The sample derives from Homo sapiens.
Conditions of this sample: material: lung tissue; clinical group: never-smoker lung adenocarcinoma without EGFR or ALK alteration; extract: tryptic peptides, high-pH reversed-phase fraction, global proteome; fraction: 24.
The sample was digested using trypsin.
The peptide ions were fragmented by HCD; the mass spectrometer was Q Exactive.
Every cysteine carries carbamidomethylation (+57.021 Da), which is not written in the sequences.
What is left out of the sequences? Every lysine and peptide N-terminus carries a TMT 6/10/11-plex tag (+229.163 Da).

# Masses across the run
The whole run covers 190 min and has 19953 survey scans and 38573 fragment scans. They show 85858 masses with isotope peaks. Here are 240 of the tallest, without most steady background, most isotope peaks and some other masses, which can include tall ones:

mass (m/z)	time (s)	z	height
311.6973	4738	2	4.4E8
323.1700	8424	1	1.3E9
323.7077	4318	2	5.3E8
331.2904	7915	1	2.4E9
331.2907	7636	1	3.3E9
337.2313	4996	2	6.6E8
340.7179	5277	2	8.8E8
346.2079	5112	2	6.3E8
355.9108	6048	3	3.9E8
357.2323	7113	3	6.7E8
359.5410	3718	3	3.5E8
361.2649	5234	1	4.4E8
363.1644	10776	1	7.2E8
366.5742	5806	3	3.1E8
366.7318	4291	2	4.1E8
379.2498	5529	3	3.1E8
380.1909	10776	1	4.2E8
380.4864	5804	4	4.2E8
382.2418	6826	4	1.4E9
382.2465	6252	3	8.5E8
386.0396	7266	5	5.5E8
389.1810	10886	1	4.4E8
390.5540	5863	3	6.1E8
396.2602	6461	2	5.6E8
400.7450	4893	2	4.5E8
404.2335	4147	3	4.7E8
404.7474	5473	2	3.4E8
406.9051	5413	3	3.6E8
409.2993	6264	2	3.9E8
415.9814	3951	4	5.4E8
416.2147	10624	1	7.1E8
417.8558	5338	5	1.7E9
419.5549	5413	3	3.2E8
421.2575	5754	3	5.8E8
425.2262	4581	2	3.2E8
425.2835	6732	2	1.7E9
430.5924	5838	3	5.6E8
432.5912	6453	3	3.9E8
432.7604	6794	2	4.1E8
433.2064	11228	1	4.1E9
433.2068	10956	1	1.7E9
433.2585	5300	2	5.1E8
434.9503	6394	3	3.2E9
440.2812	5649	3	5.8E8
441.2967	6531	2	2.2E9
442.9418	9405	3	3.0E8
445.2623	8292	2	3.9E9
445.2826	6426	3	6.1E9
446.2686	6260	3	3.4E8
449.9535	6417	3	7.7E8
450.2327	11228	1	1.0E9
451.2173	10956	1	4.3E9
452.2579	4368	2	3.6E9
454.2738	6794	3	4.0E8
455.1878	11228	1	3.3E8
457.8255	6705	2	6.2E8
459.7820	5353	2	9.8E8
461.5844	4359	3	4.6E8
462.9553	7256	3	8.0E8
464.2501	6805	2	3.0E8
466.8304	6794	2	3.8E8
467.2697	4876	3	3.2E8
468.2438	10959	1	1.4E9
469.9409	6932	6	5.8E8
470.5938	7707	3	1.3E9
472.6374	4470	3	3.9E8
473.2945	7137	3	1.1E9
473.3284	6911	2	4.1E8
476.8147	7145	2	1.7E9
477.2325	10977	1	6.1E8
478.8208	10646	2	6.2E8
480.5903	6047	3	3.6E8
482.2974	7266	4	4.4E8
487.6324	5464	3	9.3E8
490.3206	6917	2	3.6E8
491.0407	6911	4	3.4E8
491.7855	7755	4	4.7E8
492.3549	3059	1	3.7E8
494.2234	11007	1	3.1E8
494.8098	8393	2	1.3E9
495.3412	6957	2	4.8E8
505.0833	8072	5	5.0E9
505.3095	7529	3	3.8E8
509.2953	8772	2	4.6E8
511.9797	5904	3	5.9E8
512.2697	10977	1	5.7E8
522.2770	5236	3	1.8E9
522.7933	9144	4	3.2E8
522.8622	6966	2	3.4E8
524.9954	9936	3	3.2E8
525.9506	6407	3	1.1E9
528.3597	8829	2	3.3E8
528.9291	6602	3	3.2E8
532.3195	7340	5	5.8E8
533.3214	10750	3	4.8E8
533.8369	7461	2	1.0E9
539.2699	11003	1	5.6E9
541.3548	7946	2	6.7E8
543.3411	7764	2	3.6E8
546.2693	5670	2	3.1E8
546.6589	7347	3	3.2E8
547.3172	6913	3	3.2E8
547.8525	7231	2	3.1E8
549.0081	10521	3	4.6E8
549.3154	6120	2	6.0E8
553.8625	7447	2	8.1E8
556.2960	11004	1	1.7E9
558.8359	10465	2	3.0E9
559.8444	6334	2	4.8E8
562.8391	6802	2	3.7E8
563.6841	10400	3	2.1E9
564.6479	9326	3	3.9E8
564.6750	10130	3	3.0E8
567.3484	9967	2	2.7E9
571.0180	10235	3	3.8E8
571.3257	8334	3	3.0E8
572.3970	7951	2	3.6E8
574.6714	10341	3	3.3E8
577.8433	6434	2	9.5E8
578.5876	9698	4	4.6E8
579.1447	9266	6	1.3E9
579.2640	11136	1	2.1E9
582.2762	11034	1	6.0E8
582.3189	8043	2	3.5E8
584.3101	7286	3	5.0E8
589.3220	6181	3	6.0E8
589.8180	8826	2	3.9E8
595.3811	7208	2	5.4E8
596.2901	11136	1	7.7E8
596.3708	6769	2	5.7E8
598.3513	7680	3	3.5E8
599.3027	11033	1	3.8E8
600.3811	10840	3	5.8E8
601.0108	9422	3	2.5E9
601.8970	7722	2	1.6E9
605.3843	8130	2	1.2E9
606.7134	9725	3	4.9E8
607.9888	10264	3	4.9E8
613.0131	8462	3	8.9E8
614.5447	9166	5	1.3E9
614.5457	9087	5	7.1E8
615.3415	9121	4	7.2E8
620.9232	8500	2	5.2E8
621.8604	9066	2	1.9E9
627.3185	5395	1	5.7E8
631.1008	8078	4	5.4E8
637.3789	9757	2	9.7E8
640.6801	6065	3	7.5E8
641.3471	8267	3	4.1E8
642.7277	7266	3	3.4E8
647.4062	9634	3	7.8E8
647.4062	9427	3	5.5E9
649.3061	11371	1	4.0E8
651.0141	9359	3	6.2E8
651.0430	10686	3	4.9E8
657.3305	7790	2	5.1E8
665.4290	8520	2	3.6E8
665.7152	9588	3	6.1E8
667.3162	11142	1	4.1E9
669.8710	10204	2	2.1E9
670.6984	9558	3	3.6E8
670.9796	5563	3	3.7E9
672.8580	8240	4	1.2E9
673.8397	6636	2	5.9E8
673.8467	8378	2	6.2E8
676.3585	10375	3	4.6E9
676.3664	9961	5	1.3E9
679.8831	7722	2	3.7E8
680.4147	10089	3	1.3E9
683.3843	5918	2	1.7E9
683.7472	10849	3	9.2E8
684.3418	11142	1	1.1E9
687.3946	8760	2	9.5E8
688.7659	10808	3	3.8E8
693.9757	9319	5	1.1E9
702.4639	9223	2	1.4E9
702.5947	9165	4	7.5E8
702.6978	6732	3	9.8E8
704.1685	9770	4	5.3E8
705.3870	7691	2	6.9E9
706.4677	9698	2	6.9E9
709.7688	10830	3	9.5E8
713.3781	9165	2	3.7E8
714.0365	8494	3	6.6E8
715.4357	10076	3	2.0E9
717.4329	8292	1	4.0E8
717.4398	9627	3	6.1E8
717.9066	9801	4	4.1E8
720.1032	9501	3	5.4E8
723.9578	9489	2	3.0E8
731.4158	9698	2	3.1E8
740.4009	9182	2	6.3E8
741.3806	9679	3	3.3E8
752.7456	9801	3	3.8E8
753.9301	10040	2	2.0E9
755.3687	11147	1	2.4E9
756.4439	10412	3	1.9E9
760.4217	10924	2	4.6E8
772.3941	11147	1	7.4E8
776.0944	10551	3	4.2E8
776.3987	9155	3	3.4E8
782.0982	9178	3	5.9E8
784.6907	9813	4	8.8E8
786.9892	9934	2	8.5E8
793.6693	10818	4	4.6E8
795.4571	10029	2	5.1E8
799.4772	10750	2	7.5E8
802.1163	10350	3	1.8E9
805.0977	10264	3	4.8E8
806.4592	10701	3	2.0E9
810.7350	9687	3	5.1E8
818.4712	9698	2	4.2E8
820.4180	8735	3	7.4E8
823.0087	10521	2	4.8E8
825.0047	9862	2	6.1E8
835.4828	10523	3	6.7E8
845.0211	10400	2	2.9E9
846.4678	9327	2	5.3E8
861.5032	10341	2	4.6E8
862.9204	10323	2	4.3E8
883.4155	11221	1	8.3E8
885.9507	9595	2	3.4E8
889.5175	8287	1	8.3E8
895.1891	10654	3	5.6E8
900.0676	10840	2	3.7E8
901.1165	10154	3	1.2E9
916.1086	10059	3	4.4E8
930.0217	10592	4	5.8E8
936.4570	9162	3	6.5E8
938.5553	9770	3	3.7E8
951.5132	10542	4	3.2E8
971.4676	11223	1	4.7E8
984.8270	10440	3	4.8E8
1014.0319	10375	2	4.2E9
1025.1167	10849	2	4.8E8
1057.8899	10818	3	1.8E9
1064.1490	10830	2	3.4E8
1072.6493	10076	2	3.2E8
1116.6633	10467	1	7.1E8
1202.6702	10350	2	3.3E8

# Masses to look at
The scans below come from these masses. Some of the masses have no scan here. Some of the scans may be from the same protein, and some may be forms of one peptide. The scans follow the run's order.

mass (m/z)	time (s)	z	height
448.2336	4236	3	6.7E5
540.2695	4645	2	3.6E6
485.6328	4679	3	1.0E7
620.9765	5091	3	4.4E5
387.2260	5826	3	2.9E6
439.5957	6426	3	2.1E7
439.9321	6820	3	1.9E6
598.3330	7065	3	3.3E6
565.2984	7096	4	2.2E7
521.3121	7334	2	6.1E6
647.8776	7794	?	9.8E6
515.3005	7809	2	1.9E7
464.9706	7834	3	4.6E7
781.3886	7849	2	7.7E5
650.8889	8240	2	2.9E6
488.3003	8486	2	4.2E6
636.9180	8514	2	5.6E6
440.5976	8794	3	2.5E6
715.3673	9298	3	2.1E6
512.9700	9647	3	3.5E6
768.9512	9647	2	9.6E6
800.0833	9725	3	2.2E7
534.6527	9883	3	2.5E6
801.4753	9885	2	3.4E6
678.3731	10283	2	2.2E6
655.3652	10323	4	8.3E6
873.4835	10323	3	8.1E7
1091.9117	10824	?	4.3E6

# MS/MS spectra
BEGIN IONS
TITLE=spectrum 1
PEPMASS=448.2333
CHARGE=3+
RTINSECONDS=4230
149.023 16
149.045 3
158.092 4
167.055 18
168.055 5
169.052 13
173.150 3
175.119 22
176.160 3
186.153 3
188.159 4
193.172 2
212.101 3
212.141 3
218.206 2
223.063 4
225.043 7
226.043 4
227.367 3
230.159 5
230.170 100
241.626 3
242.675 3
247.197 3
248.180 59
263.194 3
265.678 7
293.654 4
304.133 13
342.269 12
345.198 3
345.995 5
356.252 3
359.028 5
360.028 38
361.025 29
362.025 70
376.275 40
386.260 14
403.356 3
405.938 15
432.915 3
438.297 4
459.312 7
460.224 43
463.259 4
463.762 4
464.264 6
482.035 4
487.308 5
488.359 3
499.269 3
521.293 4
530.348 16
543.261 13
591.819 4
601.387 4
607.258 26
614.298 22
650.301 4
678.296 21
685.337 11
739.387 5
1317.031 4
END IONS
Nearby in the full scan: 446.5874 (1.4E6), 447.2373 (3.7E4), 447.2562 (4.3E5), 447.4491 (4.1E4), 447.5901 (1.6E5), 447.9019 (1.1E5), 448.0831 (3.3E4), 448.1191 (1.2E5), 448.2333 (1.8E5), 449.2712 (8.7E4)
Explained peaks: none
Best candidate: unassigned

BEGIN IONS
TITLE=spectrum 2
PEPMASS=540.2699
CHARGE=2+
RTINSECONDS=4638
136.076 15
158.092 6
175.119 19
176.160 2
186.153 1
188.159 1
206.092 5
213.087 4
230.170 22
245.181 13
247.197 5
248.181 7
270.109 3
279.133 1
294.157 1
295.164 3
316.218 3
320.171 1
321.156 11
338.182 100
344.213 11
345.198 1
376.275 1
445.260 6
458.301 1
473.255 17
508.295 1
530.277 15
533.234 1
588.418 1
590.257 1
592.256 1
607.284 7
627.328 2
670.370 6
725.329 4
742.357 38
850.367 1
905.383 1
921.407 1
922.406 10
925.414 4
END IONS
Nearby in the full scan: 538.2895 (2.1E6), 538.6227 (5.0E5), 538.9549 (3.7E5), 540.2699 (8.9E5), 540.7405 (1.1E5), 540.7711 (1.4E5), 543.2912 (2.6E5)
Explained peaks: imm. Y = 136.076; y1-NH3 = 158.092; y1 = 175.119; internal-PD = 213.087; cleaved tag = 230.170; internal-GPD = 270.109; a1 = 316.218; y2-H2O = 320.171; y2-NH3 = 321.156; y2 = 338.182; b1 = 344.213; a2 = 445.260; b2 = 473.255; b3 = 530.277; y4-NH3 = 533.234; y5-NH3 = 590.257; y5 = 607.284; b4 = 627.328; b5-NH3 = 725.329; b5 = 742.357
Best candidate: NEGPDYR (0.99)

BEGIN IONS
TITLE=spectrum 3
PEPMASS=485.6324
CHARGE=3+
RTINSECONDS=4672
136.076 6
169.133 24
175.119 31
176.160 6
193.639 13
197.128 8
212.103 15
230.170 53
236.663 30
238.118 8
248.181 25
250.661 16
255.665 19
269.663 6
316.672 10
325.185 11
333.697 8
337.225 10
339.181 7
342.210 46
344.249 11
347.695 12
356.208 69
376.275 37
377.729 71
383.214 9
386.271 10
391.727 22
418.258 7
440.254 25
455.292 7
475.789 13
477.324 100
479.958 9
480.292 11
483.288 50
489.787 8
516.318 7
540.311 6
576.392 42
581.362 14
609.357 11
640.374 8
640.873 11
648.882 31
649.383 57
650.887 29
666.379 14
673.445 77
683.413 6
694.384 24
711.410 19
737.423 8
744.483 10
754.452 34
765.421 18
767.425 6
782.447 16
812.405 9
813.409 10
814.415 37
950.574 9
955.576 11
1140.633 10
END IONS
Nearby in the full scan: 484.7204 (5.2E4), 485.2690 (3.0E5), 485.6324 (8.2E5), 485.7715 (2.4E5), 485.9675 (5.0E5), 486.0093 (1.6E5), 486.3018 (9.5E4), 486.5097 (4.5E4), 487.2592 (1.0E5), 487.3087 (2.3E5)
Explained peaks: internal-PV-CO = 169.133; b1^2+ = 193.639; internal-PV = 197.128; internal-NP = 212.103; cleaved tag = 230.170; b2^2+ = 250.661; y4^2+ = 337.225; b4-NH3^2+ = 347.695; b4^2+ = 356.208; y1 = 376.275; b5-NH3^2+ = 383.214; b1 = 386.271; b5^2+ = 391.727; b6^2+ = 440.254; y2 = 477.324; parent-NH3^3+ = 479.958; parent-NH3^3+ M+1 = 480.292; b2-NH3 = 483.288; b7^2+ = 489.787; b8^2+ = 540.311; y3 = 576.392; y4 = 673.445; a4 = 683.413; b4-NH3 = 694.384; b4 = 711.410; y5 = 744.483; a5 = 754.452; b5-NH3 = 765.421; b5 = 782.447; y7 = 955.576
Best candidate: RNPNAPVTK (0.99)

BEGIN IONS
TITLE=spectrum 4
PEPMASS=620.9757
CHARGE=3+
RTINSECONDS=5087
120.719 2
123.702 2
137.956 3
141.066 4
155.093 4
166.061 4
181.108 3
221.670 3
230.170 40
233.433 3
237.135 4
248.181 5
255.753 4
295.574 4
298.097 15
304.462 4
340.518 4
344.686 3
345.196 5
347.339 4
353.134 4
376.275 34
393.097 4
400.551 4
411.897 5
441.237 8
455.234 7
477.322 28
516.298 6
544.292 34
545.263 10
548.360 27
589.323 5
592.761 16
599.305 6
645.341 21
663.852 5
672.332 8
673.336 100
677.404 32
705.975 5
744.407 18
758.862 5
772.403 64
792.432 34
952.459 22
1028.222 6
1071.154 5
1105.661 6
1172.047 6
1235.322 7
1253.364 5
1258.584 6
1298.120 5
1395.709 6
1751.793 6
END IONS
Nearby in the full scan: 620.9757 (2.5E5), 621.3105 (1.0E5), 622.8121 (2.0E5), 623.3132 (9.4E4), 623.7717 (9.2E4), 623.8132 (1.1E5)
Explained peaks: cleaved tag = 230.170; internal-VH = 237.135; internal-HC = 298.097; b1 = 345.196; y1 = 376.275; b6^2+ = 455.234; y2 = 477.322; a3 = 516.298; b3 = 544.292; y7^2+ = 545.263; y3 = 548.360; b8^2+ = 592.761; a4 = 645.341; b4 = 673.336; y4 = 677.404; a5 = 744.407; y11^2+ = 758.862; b5 = 772.403; y5 = 792.432; y6 = 952.459
Best candidate: DAQEVHCDEATK (0.99)

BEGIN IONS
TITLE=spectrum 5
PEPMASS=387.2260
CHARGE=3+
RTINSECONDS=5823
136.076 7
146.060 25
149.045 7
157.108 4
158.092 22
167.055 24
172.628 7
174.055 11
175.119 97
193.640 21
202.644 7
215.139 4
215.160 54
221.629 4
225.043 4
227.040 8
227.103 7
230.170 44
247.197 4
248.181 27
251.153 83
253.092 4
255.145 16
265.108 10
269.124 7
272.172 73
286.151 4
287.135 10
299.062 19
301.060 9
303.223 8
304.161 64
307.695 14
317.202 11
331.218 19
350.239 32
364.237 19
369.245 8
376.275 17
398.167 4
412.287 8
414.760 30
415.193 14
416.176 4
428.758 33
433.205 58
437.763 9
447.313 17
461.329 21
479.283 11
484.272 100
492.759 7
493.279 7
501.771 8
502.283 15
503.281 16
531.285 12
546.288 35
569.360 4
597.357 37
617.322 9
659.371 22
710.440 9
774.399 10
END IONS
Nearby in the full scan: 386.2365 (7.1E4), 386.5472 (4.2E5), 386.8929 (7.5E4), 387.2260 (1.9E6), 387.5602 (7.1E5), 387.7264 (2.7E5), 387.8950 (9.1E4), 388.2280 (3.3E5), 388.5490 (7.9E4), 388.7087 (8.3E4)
Explained peaks: y1-H2O = 157.108; y1-NH3 = 158.092; y1 = 175.119; b1^2+ = 193.640; cleaved tag = 230.170; b2^2+ = 251.153; y2-H2O = 286.151; y2-NH3 = 287.135; y2 = 304.161; b3^2+ = 307.695; b4^2+ = 364.237; y3-H2O = 415.193; y3-NH3 = 416.176; b5^2+ = 428.758; y3 = 433.205; b2-NH3 = 484.272; b6^2+ = 493.279; y4 = 546.288; b3-NH3 = 597.357; y5 = 659.371; b4-NH3 = 710.440; y6 = 774.399
Best candidate: RDLLEER (0.99)

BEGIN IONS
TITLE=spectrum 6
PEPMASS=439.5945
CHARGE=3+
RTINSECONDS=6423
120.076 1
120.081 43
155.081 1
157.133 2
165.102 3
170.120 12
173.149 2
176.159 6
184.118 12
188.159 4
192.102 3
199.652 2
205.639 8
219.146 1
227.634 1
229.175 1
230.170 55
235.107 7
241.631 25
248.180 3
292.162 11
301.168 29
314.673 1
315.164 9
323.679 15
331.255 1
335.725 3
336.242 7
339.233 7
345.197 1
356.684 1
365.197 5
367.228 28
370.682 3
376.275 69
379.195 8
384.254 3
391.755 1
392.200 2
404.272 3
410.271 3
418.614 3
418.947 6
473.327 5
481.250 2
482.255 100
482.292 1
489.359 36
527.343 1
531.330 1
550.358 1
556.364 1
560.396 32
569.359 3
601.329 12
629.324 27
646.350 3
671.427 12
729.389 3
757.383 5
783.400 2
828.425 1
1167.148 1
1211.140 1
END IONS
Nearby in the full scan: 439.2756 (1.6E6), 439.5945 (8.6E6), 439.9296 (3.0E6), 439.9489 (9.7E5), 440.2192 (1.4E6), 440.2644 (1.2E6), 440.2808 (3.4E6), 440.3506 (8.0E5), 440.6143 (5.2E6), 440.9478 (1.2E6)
Explained peaks: imm. F = 120.081; b1^2+ = 184.118; cleaved tag = 230.170; b2^2+ = 241.631; b3^2+ = 315.164; a1 = 339.233; b1 = 367.228; b4-NH3^2+ = 370.682; y1 = 376.275; b4^2+ = 379.195; b2 = 482.255; y2 = 489.359; y3 = 560.396; a3 = 601.329; b3 = 629.324; y4-NH3 = 671.427; a4 = 729.389; b4 = 757.383; b5 = 828.425
Best candidate: HDFQALK (0.99)

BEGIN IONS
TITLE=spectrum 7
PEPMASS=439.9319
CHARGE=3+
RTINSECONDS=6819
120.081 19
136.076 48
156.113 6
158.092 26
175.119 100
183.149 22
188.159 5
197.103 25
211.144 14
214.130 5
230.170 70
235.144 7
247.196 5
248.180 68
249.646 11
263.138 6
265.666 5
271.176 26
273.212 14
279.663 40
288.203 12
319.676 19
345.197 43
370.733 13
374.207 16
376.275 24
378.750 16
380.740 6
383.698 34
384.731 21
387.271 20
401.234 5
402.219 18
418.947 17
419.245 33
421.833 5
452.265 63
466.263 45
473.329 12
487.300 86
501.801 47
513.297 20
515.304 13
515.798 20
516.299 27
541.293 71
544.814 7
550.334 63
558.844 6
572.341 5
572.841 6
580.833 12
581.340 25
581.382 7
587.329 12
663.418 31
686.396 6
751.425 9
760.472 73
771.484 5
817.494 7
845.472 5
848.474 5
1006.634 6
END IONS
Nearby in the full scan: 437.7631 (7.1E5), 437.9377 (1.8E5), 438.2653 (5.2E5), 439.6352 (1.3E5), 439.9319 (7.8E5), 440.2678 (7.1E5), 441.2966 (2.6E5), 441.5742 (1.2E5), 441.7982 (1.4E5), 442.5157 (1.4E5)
Explained peaks: imm. Y = 136.076; y1-NH3 = 158.092; y1 = 175.119; internal-PL-CO = 183.149; internal-PL = 211.144; internal-GR = 214.130; cleaved tag = 230.170; internal-YV-CO = 235.144; internal-YV = 263.138; y2-NH3 = 271.176; b3^2+ = 279.663; y2 = 288.203; b4-NH3^2+ = 319.676; b1 = 345.197; internal-PLY = 374.207; y6^2+ = 380.740; b5^2+ = 384.731; y3 = 387.271; b2 = 402.219; b6^2+ = 466.263; y8^2+ = 487.300; b7^2+ = 515.798; b3-NH3 = 541.293; y4 = 550.334; b8^2+ = 572.341; b8^2+ M+1 = 572.841; y5 = 663.418; b5-NH3 = 751.425; y6 = 760.472
Best candidate: DGRPLYVLR (0.99)

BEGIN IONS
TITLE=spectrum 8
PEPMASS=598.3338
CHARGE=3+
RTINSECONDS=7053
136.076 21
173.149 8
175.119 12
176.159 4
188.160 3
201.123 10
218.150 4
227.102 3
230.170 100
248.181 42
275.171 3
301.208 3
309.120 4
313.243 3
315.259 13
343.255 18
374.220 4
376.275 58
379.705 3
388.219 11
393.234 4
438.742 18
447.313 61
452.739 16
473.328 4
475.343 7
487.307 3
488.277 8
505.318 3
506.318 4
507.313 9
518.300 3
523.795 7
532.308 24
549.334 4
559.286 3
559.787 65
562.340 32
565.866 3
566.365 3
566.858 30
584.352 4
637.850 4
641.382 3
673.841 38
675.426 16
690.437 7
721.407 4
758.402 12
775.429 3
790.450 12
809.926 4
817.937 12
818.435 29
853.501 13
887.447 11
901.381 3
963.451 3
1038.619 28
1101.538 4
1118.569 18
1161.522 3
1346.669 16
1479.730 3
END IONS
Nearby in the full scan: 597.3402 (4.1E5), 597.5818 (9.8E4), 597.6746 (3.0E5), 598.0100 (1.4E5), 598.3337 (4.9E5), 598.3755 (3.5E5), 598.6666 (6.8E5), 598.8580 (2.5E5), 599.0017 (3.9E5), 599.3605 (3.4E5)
Explained peaks: imm. Y = 136.076; internal-PE = 227.102; cleaved tag = 230.170; b2^2+ = 275.171; y1 = 376.275; b4-NH3^2+ = 379.705; b4^2+ = 388.219; b1 = 393.234; y2 = 447.313; b5^2+ = 452.739; b2-NH3 = 532.308; b2 = 549.334; b7^2+ = 559.787; y3 = 562.340; b9^2+ = 673.841; y4 = 675.426; b4-NH3 = 758.402; b4 = 775.429; y5 = 790.450; b5-NH3 = 887.447; b7-NH3 = 1101.538; b7 = 1118.569; b9 = 1346.669
Best candidate: YRPEEVDIDAK (0.99)

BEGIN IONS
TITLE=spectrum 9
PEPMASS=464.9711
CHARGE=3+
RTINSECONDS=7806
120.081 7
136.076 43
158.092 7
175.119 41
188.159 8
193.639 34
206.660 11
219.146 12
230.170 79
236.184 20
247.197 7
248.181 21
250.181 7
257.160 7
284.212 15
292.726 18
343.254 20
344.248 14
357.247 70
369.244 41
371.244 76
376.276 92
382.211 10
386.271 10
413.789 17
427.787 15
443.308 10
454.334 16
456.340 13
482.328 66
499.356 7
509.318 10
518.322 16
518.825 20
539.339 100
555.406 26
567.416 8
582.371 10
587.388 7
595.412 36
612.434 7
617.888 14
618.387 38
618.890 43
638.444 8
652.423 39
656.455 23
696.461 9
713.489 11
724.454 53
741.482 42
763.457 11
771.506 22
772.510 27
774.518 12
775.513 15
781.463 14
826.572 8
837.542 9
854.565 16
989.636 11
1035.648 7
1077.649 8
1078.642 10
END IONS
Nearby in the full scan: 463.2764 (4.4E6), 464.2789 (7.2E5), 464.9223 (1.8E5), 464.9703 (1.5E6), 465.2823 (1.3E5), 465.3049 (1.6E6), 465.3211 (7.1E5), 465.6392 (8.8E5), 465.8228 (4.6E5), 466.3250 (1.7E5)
Explained peaks: imm. Y = 136.076; b1^2+ = 193.639; cleaved tag = 230.170; b2^2+ = 250.181; b4^2+ = 371.244; y1 = 376.276; b1 = 386.271; b5^2+ = 427.787; b2-NH3 = 482.328; b2 = 499.356; b6^2+ = 509.318; y2 = 539.339; b3-NH3 = 595.412; b3 = 612.434; y3 = 652.423; a4 = 713.489; b4-NH3 = 724.454; b4 = 741.482; y4-H2O = 763.457; y4 = 781.463; a5 = 826.572; b5-NH3 = 837.542; b5 = 854.565
Best candidate: RLIELYK (0.99)

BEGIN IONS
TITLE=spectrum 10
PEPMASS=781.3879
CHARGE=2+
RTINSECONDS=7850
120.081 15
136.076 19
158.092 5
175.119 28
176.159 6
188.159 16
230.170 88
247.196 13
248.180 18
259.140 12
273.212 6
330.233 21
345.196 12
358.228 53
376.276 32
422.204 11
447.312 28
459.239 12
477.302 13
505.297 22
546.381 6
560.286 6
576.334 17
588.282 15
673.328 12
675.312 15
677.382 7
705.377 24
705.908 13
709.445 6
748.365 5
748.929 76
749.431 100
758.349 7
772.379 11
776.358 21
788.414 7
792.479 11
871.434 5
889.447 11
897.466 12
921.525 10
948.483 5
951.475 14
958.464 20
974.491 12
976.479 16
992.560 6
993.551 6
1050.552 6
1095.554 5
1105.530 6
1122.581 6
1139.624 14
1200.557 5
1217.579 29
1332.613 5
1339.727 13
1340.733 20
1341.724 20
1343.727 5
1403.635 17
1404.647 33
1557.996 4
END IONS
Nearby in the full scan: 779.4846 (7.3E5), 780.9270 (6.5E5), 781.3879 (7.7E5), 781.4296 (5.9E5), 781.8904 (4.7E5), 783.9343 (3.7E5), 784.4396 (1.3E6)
Explained peaks: imm. F = 120.081; imm. Y = 136.076; y1-NH3 = 158.092; y1 = 175.119; cleaved tag = 230.170; y2-NH3 = 259.140; b1 = 345.196; y3-NH3 = 422.204; b2 = 459.239; a3 = 560.286; b3 = 588.282; y5 = 673.328; b4 = 675.312; a5 = 748.365; b5-H2O = 758.349; parent-H2O^2+ = 772.379; b5 = 776.358; b6-H2O = 871.434; b6 = 889.447; a7 = 948.483; b7-H2O = 958.464; y8 = 974.491; b7 = 976.479; b8-H2O = 1105.530; y10-NH3 = 1200.557; y10 = 1217.579
Best candidate: DNESTISFYTR (0.99)

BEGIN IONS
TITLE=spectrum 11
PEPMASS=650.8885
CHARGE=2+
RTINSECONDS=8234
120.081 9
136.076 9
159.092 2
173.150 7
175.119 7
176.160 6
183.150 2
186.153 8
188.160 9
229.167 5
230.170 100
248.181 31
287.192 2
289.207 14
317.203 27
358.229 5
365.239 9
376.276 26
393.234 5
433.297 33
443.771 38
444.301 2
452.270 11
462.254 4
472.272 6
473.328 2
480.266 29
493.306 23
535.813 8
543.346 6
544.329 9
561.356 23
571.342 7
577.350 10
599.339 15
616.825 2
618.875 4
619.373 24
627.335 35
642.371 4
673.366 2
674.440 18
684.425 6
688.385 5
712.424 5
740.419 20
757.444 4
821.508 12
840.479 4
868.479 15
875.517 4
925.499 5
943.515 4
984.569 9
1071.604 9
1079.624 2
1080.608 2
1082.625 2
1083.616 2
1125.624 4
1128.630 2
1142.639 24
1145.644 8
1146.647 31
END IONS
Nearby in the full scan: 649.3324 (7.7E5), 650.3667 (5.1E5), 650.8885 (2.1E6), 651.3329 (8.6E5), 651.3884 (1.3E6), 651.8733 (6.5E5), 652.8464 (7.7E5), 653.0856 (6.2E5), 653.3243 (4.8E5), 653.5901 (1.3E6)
Explained peaks: imm. F = 120.081; imm. Y = 136.076; cleaved tag = 230.170; a1 = 289.207; b1 = 317.203; y1 = 376.276; y2 = 433.297; a2 = 452.270; b2-H2O = 462.254; b2 = 480.266; y3-H2O = 543.346; y3-NH3 = 544.329; y3 = 561.356; a3 = 599.339; b3 = 627.335; parent-NH3^2+ = 642.371; y4 = 674.440; a4 = 712.424; b4 = 740.419; y5 = 821.508; a5 = 840.479; b5 = 868.479; b6 = 925.499; y6 = 984.569
Best candidate: SYFLQGK (0.99)

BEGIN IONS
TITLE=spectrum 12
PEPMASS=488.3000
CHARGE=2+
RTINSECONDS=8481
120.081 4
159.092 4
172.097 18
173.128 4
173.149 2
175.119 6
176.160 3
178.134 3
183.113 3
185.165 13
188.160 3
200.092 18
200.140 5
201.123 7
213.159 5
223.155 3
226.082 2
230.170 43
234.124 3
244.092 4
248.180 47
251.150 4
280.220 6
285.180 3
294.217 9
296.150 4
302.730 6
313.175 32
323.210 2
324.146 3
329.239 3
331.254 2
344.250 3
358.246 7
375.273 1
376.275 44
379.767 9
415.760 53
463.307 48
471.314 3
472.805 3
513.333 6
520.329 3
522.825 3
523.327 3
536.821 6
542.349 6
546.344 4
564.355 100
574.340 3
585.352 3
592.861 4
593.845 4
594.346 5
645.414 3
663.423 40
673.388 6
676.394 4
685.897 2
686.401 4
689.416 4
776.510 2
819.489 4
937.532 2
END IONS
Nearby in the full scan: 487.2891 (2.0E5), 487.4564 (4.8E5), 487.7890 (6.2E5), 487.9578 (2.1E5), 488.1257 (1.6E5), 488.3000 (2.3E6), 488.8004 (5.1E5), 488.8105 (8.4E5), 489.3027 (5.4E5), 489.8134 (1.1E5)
Explained peaks: none
Best candidate: no reliable match

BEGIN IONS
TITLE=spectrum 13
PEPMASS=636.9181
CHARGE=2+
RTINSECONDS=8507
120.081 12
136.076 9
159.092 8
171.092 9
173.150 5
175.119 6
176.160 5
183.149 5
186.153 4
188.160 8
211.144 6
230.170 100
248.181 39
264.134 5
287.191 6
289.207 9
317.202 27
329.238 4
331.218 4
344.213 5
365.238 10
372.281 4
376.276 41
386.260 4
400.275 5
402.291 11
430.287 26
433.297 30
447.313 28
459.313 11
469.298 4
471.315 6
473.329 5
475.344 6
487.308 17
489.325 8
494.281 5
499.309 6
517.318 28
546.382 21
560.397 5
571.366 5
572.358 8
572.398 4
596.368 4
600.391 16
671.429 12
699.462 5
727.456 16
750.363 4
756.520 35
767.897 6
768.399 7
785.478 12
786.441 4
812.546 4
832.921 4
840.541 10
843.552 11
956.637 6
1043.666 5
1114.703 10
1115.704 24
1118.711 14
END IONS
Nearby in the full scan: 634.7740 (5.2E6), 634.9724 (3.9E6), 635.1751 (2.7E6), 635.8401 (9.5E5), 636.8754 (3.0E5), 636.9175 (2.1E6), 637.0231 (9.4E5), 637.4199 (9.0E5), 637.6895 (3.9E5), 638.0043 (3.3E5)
Explained peaks: cleaved tag = 230.170; a1 = 289.207; b1 = 317.202; y1 = 376.276; a2 = 402.291; b2 = 430.287; y2 = 433.297; a3 = 489.325; b3-H2O = 499.309; b3 = 517.318; y3 = 546.382; a5 = 699.462; b5 = 727.456; y5 = 756.520; a6 = 812.546; b6 = 840.541; y6 = 843.552; y7 = 956.637
Best candidate: SLSPIIGK (0.99)

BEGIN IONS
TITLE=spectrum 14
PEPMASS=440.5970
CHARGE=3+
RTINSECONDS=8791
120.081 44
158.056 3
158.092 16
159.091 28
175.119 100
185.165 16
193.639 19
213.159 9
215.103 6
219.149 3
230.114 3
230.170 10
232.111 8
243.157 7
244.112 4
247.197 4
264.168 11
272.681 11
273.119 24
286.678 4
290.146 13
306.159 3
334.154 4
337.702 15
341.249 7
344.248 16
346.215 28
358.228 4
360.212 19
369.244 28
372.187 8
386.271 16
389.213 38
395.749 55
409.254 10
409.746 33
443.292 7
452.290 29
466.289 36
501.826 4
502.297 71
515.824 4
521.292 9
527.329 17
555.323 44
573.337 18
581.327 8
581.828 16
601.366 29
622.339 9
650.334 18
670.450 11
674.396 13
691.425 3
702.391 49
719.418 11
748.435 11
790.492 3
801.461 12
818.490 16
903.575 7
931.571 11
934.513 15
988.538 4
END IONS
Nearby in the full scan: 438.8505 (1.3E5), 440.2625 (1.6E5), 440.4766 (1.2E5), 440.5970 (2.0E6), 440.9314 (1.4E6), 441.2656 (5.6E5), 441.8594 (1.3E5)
Explained peaks: imm. F = 120.081; y1-NH3 = 158.092; imm. W = 159.091; y1 = 175.119; internal-VL-CO = 185.165; b1^2+ = 193.639; internal-VL = 213.159; internal-VD = 215.103; cleaved tag = 230.170; y2-NH3 = 273.119; b2^2+ = 286.678; y2 = 290.146; internal-WF-CO = 306.159; internal-WF = 334.154; b3^2+ = 360.212; y3-NH3 = 372.187; b1 = 386.271; y3 = 389.213; b4^2+ = 409.746; b5^2+ = 466.289; y4 = 502.297; b6^2+ = 515.824; b2-NH3 = 555.323; b7^2+ = 573.337; y5 = 601.366; a3 = 691.425; b3-NH3 = 702.391; b3 = 719.418; y6 = 748.435; a4 = 790.492; b4-NH3 = 801.461; b4 = 818.490; a5 = 903.575; b5 = 931.571; y7 = 934.513
Best candidate: RWFVLVDR (0.99)

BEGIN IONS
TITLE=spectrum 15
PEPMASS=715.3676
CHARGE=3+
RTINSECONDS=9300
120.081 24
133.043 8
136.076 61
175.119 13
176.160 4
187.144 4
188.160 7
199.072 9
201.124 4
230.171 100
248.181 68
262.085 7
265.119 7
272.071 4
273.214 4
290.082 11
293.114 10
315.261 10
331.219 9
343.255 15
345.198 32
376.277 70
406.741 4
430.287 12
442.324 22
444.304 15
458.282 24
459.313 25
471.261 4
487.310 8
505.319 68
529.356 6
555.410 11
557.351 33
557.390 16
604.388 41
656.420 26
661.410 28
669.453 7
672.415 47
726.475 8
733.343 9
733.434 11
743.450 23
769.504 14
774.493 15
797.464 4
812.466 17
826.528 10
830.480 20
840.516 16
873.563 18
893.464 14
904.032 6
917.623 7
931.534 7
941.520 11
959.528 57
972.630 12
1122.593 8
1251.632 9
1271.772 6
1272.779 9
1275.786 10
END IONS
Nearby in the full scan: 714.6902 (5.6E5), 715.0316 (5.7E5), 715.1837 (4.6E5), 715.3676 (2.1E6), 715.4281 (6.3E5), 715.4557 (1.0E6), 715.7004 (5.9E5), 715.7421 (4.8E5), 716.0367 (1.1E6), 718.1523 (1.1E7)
Explained peaks: imm. C(cam) = 133.043; imm. Y = 136.076; cleaved tag = 230.171; internal-EC-CO = 262.085; internal-EY-CO = 265.119; internal-EC-H2O = 272.071; internal-EC = 290.082; internal-EY = 293.114; b1 = 331.219; y1 = 376.277; b2 = 444.304; y2-H2O = 487.310; y2 = 505.319; b3 = 557.390; y3 = 604.388; b4 = 672.415; y4 = 733.434; b5 = 743.450; b6-H2O = 812.466; b6 = 830.480; y5 = 893.464; a7 = 931.534; b7-H2O = 941.520; b7 = 959.528; b8 = 1122.593; b9 = 1251.632
Best candidate: TLLDASEYECEVEK (0.99)

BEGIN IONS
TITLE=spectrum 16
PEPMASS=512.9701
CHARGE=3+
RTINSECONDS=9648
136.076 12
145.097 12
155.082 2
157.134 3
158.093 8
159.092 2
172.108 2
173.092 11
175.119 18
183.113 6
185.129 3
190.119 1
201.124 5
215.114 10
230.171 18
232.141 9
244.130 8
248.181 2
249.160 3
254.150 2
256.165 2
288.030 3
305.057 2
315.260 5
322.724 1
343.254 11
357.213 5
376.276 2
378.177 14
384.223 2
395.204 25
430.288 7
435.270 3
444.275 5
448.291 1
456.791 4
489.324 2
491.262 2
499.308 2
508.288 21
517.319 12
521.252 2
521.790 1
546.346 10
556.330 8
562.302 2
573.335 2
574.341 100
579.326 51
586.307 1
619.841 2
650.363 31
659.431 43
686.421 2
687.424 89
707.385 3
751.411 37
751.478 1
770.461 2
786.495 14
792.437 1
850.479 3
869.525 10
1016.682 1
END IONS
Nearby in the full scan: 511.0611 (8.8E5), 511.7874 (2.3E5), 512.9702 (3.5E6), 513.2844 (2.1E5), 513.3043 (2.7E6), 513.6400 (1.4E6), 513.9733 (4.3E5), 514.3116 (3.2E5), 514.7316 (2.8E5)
Explained peaks: imm. Y = 136.076; internal-TA-CO = 145.097; internal-TA-H2O = 155.082; internal-AL-CO = 157.134; y1-NH3 = 158.093; internal-TA = 173.092; y1 = 175.119; internal-VT-H2O = 183.113; internal-AL = 185.129; internal-VT = 201.124; y2-NH3 = 215.114; cleaved tag = 230.171; y2 = 232.141; internal-TAA = 244.130; internal-AAL = 256.165; a1 = 315.260; b1 = 343.254; internal-SGLV = 357.213; y3-NH3 = 378.177; y3 = 395.204; b2 = 430.288; a3 = 489.324; y4-NH3 = 491.262; b3-H2O = 499.308; y4 = 508.288; b3 = 517.319; a4 = 546.346; b4-H2O = 556.330; y5-NH3 = 562.302; b4 = 574.341; y5 = 579.326; y6 = 650.363; a5 = 659.431; b5 = 687.424; y7 = 751.411; b6 = 786.495; y8 = 850.479; b7-H2O = 869.525
Best candidate: LSSGLVTAALYGR (0.99)

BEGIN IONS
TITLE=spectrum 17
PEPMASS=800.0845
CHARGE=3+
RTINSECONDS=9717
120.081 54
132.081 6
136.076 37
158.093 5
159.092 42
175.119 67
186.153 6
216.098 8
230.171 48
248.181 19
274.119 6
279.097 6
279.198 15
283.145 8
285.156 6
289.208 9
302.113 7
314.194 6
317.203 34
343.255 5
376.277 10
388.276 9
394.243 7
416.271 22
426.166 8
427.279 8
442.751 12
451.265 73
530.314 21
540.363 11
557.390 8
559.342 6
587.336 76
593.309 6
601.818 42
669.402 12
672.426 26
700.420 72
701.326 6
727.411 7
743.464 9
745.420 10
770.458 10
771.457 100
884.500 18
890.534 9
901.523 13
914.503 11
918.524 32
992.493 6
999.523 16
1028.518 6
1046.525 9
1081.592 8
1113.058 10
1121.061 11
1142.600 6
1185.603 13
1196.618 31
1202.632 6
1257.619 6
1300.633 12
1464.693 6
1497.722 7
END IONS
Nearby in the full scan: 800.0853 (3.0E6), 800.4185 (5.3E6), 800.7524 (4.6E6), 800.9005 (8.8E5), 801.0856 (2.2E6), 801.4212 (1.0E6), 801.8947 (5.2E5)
Explained peaks: imm. F = 120.081; imm. Y = 136.076; y1-NH3 = 158.093; imm. W = 159.092; y1 = 175.119; internal-NT = 216.098; cleaved tag = 230.171; internal-DW-CO = 274.119; internal-YD = 279.097; y4^2+ = 279.198; internal-NGL = 285.156; a1 = 289.208; internal-DW = 302.113; y2-NH3 = 314.194; b1 = 317.203; a2 = 388.276; y6^2+ = 394.243; b2 = 416.271; internal-FYD = 426.166; y3-NH3 = 427.279; y7-NH3^2+ = 442.751; y7^2+ = 451.265; b3 = 530.314; y4-NH3 = 540.363; y4 = 557.390; a4 = 559.342; b4 = 587.336; y9-NH3^2+ = 593.309; y9^2+ = 601.818; y5-NH3 = 669.402; a5 = 672.426; b5 = 700.420; a6 = 743.464; y6-NH3 = 770.458; b6 = 771.457; y7-NH3 = 884.500; a7 = 890.534; y7 = 901.523; b7 = 918.524; y8-NH3 = 999.523; b8 = 1081.592; y9-NH3 = 1185.603; b9 = 1196.618; y9 = 1202.632; y10-NH3 = 1300.633; b11 = 1497.722
Best candidate: SVNGLAFYDWDNTELIRR (0.99)

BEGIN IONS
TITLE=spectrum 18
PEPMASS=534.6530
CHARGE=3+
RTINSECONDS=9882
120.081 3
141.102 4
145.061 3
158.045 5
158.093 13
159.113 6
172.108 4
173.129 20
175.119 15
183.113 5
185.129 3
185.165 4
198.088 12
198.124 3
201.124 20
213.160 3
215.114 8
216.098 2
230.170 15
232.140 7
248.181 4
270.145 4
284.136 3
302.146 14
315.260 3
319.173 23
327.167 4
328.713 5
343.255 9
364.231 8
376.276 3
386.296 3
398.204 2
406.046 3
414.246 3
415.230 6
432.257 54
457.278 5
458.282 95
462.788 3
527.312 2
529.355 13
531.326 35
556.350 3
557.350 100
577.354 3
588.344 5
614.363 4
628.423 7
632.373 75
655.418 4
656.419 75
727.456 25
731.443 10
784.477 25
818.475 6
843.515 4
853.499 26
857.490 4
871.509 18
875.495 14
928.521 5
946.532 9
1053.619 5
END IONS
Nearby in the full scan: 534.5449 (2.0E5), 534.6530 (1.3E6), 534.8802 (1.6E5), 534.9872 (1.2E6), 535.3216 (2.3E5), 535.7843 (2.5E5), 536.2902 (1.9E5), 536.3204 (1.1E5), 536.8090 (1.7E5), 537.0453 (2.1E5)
Explained peaks: internal-GS = 145.061; y1-NH3 = 158.093; internal-VT-CO = 173.129; y1 = 175.119; internal-VT-H2O = 183.113; internal-VL-CO = 185.165; internal-AGS-H2O = 198.088; internal-VT = 201.124; internal-VL = 213.160; y2-NH3 = 215.114; internal-AGS = 216.098; cleaved tag = 230.170; y2 = 232.140; y3-NH3 = 302.146; a1 = 315.260; y3 = 319.173; b1 = 343.255; y4-H2O = 414.246; y4-NH3 = 415.230; y4 = 432.257; b2 = 458.282; a3 = 529.355; y5 = 531.326; b3 = 557.350; y6-H2O = 614.363; a4 = 628.423; y6 = 632.373; b4 = 656.419; b5 = 727.456; y7 = 731.443; b6 = 784.477; y8 = 818.475; a7 = 843.515; b7-H2O = 853.499; y9-H2O = 857.490; b7 = 871.509; y9 = 875.495; y10-H2O = 928.521; y10 = 946.532; b9-H2O = 1053.619
Best candidate: LDVVAGSVTVLSGR (0.99)

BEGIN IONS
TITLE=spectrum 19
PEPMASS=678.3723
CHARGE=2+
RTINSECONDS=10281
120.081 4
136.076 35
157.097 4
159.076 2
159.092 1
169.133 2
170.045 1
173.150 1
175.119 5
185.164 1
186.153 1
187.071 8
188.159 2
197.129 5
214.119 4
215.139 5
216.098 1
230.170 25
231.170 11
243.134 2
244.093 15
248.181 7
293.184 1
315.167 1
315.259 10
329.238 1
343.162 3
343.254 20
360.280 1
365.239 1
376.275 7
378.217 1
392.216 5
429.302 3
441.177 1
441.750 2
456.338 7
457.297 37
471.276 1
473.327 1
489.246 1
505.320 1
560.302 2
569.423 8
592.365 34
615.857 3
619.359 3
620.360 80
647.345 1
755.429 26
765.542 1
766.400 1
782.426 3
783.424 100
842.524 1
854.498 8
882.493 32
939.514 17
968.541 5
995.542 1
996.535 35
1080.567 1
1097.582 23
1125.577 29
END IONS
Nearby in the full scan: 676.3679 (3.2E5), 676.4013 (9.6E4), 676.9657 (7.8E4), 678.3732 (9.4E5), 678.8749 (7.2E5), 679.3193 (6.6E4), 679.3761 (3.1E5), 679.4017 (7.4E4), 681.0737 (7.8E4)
Explained peaks: imm. Y = 136.076; internal-VG = 157.097; internal-GE-CO = 159.076; internal-GE = 187.071; internal-VGG = 214.119; internal-EI-CO = 215.139; cleaved tag = 230.170; y2 = 231.170; internal-EI = 243.134; internal-GGE = 244.093; a1 = 315.259; internal-VGGE = 343.162; b1 = 343.254; a2 = 429.302; internal-NYY = 441.177; b2 = 457.297; a3 = 592.365; b3 = 620.360; a4 = 755.429; b4-NH3 = 766.400; b4 = 783.424; a5 = 854.498; b5 = 882.493; b6 = 939.514; a7 = 968.541; b7 = 996.535; a8 = 1097.582; b8 = 1125.577
Best candidate: LNYYVGGEIV (0.99)

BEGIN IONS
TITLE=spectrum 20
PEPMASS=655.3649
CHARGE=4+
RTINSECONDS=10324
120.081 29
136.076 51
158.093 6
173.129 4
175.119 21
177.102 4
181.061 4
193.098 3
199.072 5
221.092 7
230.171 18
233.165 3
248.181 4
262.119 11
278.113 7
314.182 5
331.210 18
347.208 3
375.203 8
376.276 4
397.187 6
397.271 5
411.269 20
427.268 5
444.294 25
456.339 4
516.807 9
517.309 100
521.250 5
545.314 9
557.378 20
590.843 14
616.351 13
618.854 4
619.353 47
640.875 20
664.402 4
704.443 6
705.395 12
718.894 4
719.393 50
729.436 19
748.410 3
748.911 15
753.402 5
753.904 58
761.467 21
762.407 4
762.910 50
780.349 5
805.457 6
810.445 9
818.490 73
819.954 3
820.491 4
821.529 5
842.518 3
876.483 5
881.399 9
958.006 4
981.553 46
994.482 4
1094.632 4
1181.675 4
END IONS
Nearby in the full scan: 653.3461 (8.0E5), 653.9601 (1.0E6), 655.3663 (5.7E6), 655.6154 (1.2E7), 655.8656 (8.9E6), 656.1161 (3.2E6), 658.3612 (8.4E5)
Explained peaks: imm. F = 120.081; imm. Y = 136.076; y1-NH3 = 158.093; y1 = 175.119; internal-YG-CO = 193.098; internal-YG = 221.092; cleaved tag = 230.171; internal-GGF = 262.119; internal-YGG = 278.113; y3-NH3 = 314.182; y3 = 331.210; internal-GGFL = 375.203; b3^2+ = 411.269; y4-NH3 = 427.268; y4 = 444.294; b5^2+ = 517.309; y5 = 557.378; b6^2+ = 590.843; b7^2+ = 619.353; y6 = 704.443; b9^2+ = 719.393; b10-H2O^2+ = 753.904; y7 = 761.467; b10^2+ = 762.910; b11-H2O^2+ = 810.445; y8 = 818.490; b3 = 821.529; b14^2+ = 958.006; y9 = 981.553; y10 = 1094.632; y11 = 1181.675
Best candidate: SFKPDFGAESIYGGFLLGVR (0.99)
Probable co-eluting peptide: ISDALLQLTCVSCVR, 3+, precursor 655.35. Ions: y4 = 521.250; b3 = 545.314; b4 = 616.351; b5 = 729.436; y6 = 780.349; b6 = 842.518; y7 = 881.399; y8 = 994.482

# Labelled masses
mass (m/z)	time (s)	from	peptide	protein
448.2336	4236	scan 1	unlabelled	-
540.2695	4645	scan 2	NEGPDYR	PLEKHA5
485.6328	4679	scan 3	RNPNAPVTK	PLEKHA6
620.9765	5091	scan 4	DAQEVHCDEATK	BTD
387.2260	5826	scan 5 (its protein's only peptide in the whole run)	RDLLEER	FARP2 (rests on one peptide)
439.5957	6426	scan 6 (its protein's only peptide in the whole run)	HDFQALK	ISG20 (rests on one peptide)
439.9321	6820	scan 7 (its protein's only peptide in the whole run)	DGRPLYVLR	SEC14L1 (rests on one peptide)
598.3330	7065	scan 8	YRPEEVDIDAK	PLEKHA5
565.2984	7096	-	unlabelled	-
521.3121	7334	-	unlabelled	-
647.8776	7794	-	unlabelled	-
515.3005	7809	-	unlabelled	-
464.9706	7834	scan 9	RLIELYK	TALDO1
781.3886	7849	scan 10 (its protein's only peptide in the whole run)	DNESTISFYTR	MAP3K6 (rests on one peptide)
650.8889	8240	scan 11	SYFLQGK	COPB2
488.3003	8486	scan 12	unlabelled	-
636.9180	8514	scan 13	SLSPIIGK	EPB41L1
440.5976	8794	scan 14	RWFVLVDR	PLEKHA6
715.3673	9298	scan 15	TLLDASEYECEVEK	EPB41L1
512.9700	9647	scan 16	LSSGLVTAALYGR	BTD
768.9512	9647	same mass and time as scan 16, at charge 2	LSSGLVTAALYGR	BTD
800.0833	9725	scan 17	SVNGLAFYDWDNTELIRR	COPB2
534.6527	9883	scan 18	LDVVAGSVTVLSGR	EMILIN1
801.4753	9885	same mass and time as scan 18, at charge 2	LDVVAGSVTVLSGR	EMILIN1
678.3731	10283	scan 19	LNYYVGGEIV	COPB2
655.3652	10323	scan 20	SFKPDFGAESIYGGFLLGVR	COPB2
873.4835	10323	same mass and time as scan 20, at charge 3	SFKPDFGAESIYGGFLLGVR	COPB2
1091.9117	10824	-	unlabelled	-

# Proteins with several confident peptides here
- Scans 2 and 8: 2 peptides of Pleckstrin homology domain-containing family A member 5 (PLEKHA5, Q9HAU0). These scans cover residues 628-638 and 799-805 of its 1116 residues.
- Scans 3 and 14: 2 peptides of Pleckstrin homology domain-containing family A member 6 (PLEKHA6, Q9Y2H5). These scans cover residues 54-62 and 80-87 of its 1048 residues.
- Scans 4 and 16: 2 peptides of Biotinidase (BTD, P43251). These scans cover residues 374-385 and 526-538 of its 543 residues.
- Scans 11, 17, 19 and 20: 4 peptides of Coatomer subunit beta' (COPB2, P35606). These scans cover residues 423-460, 543-552 and 731-737 of its 906 residues.
- Scans 13 and 15: 2 peptides of Band 4.1-like protein 1 (EPB41L1, Q9H4G0). These scans cover residues 102-115 and 782-789 of its 881 residues.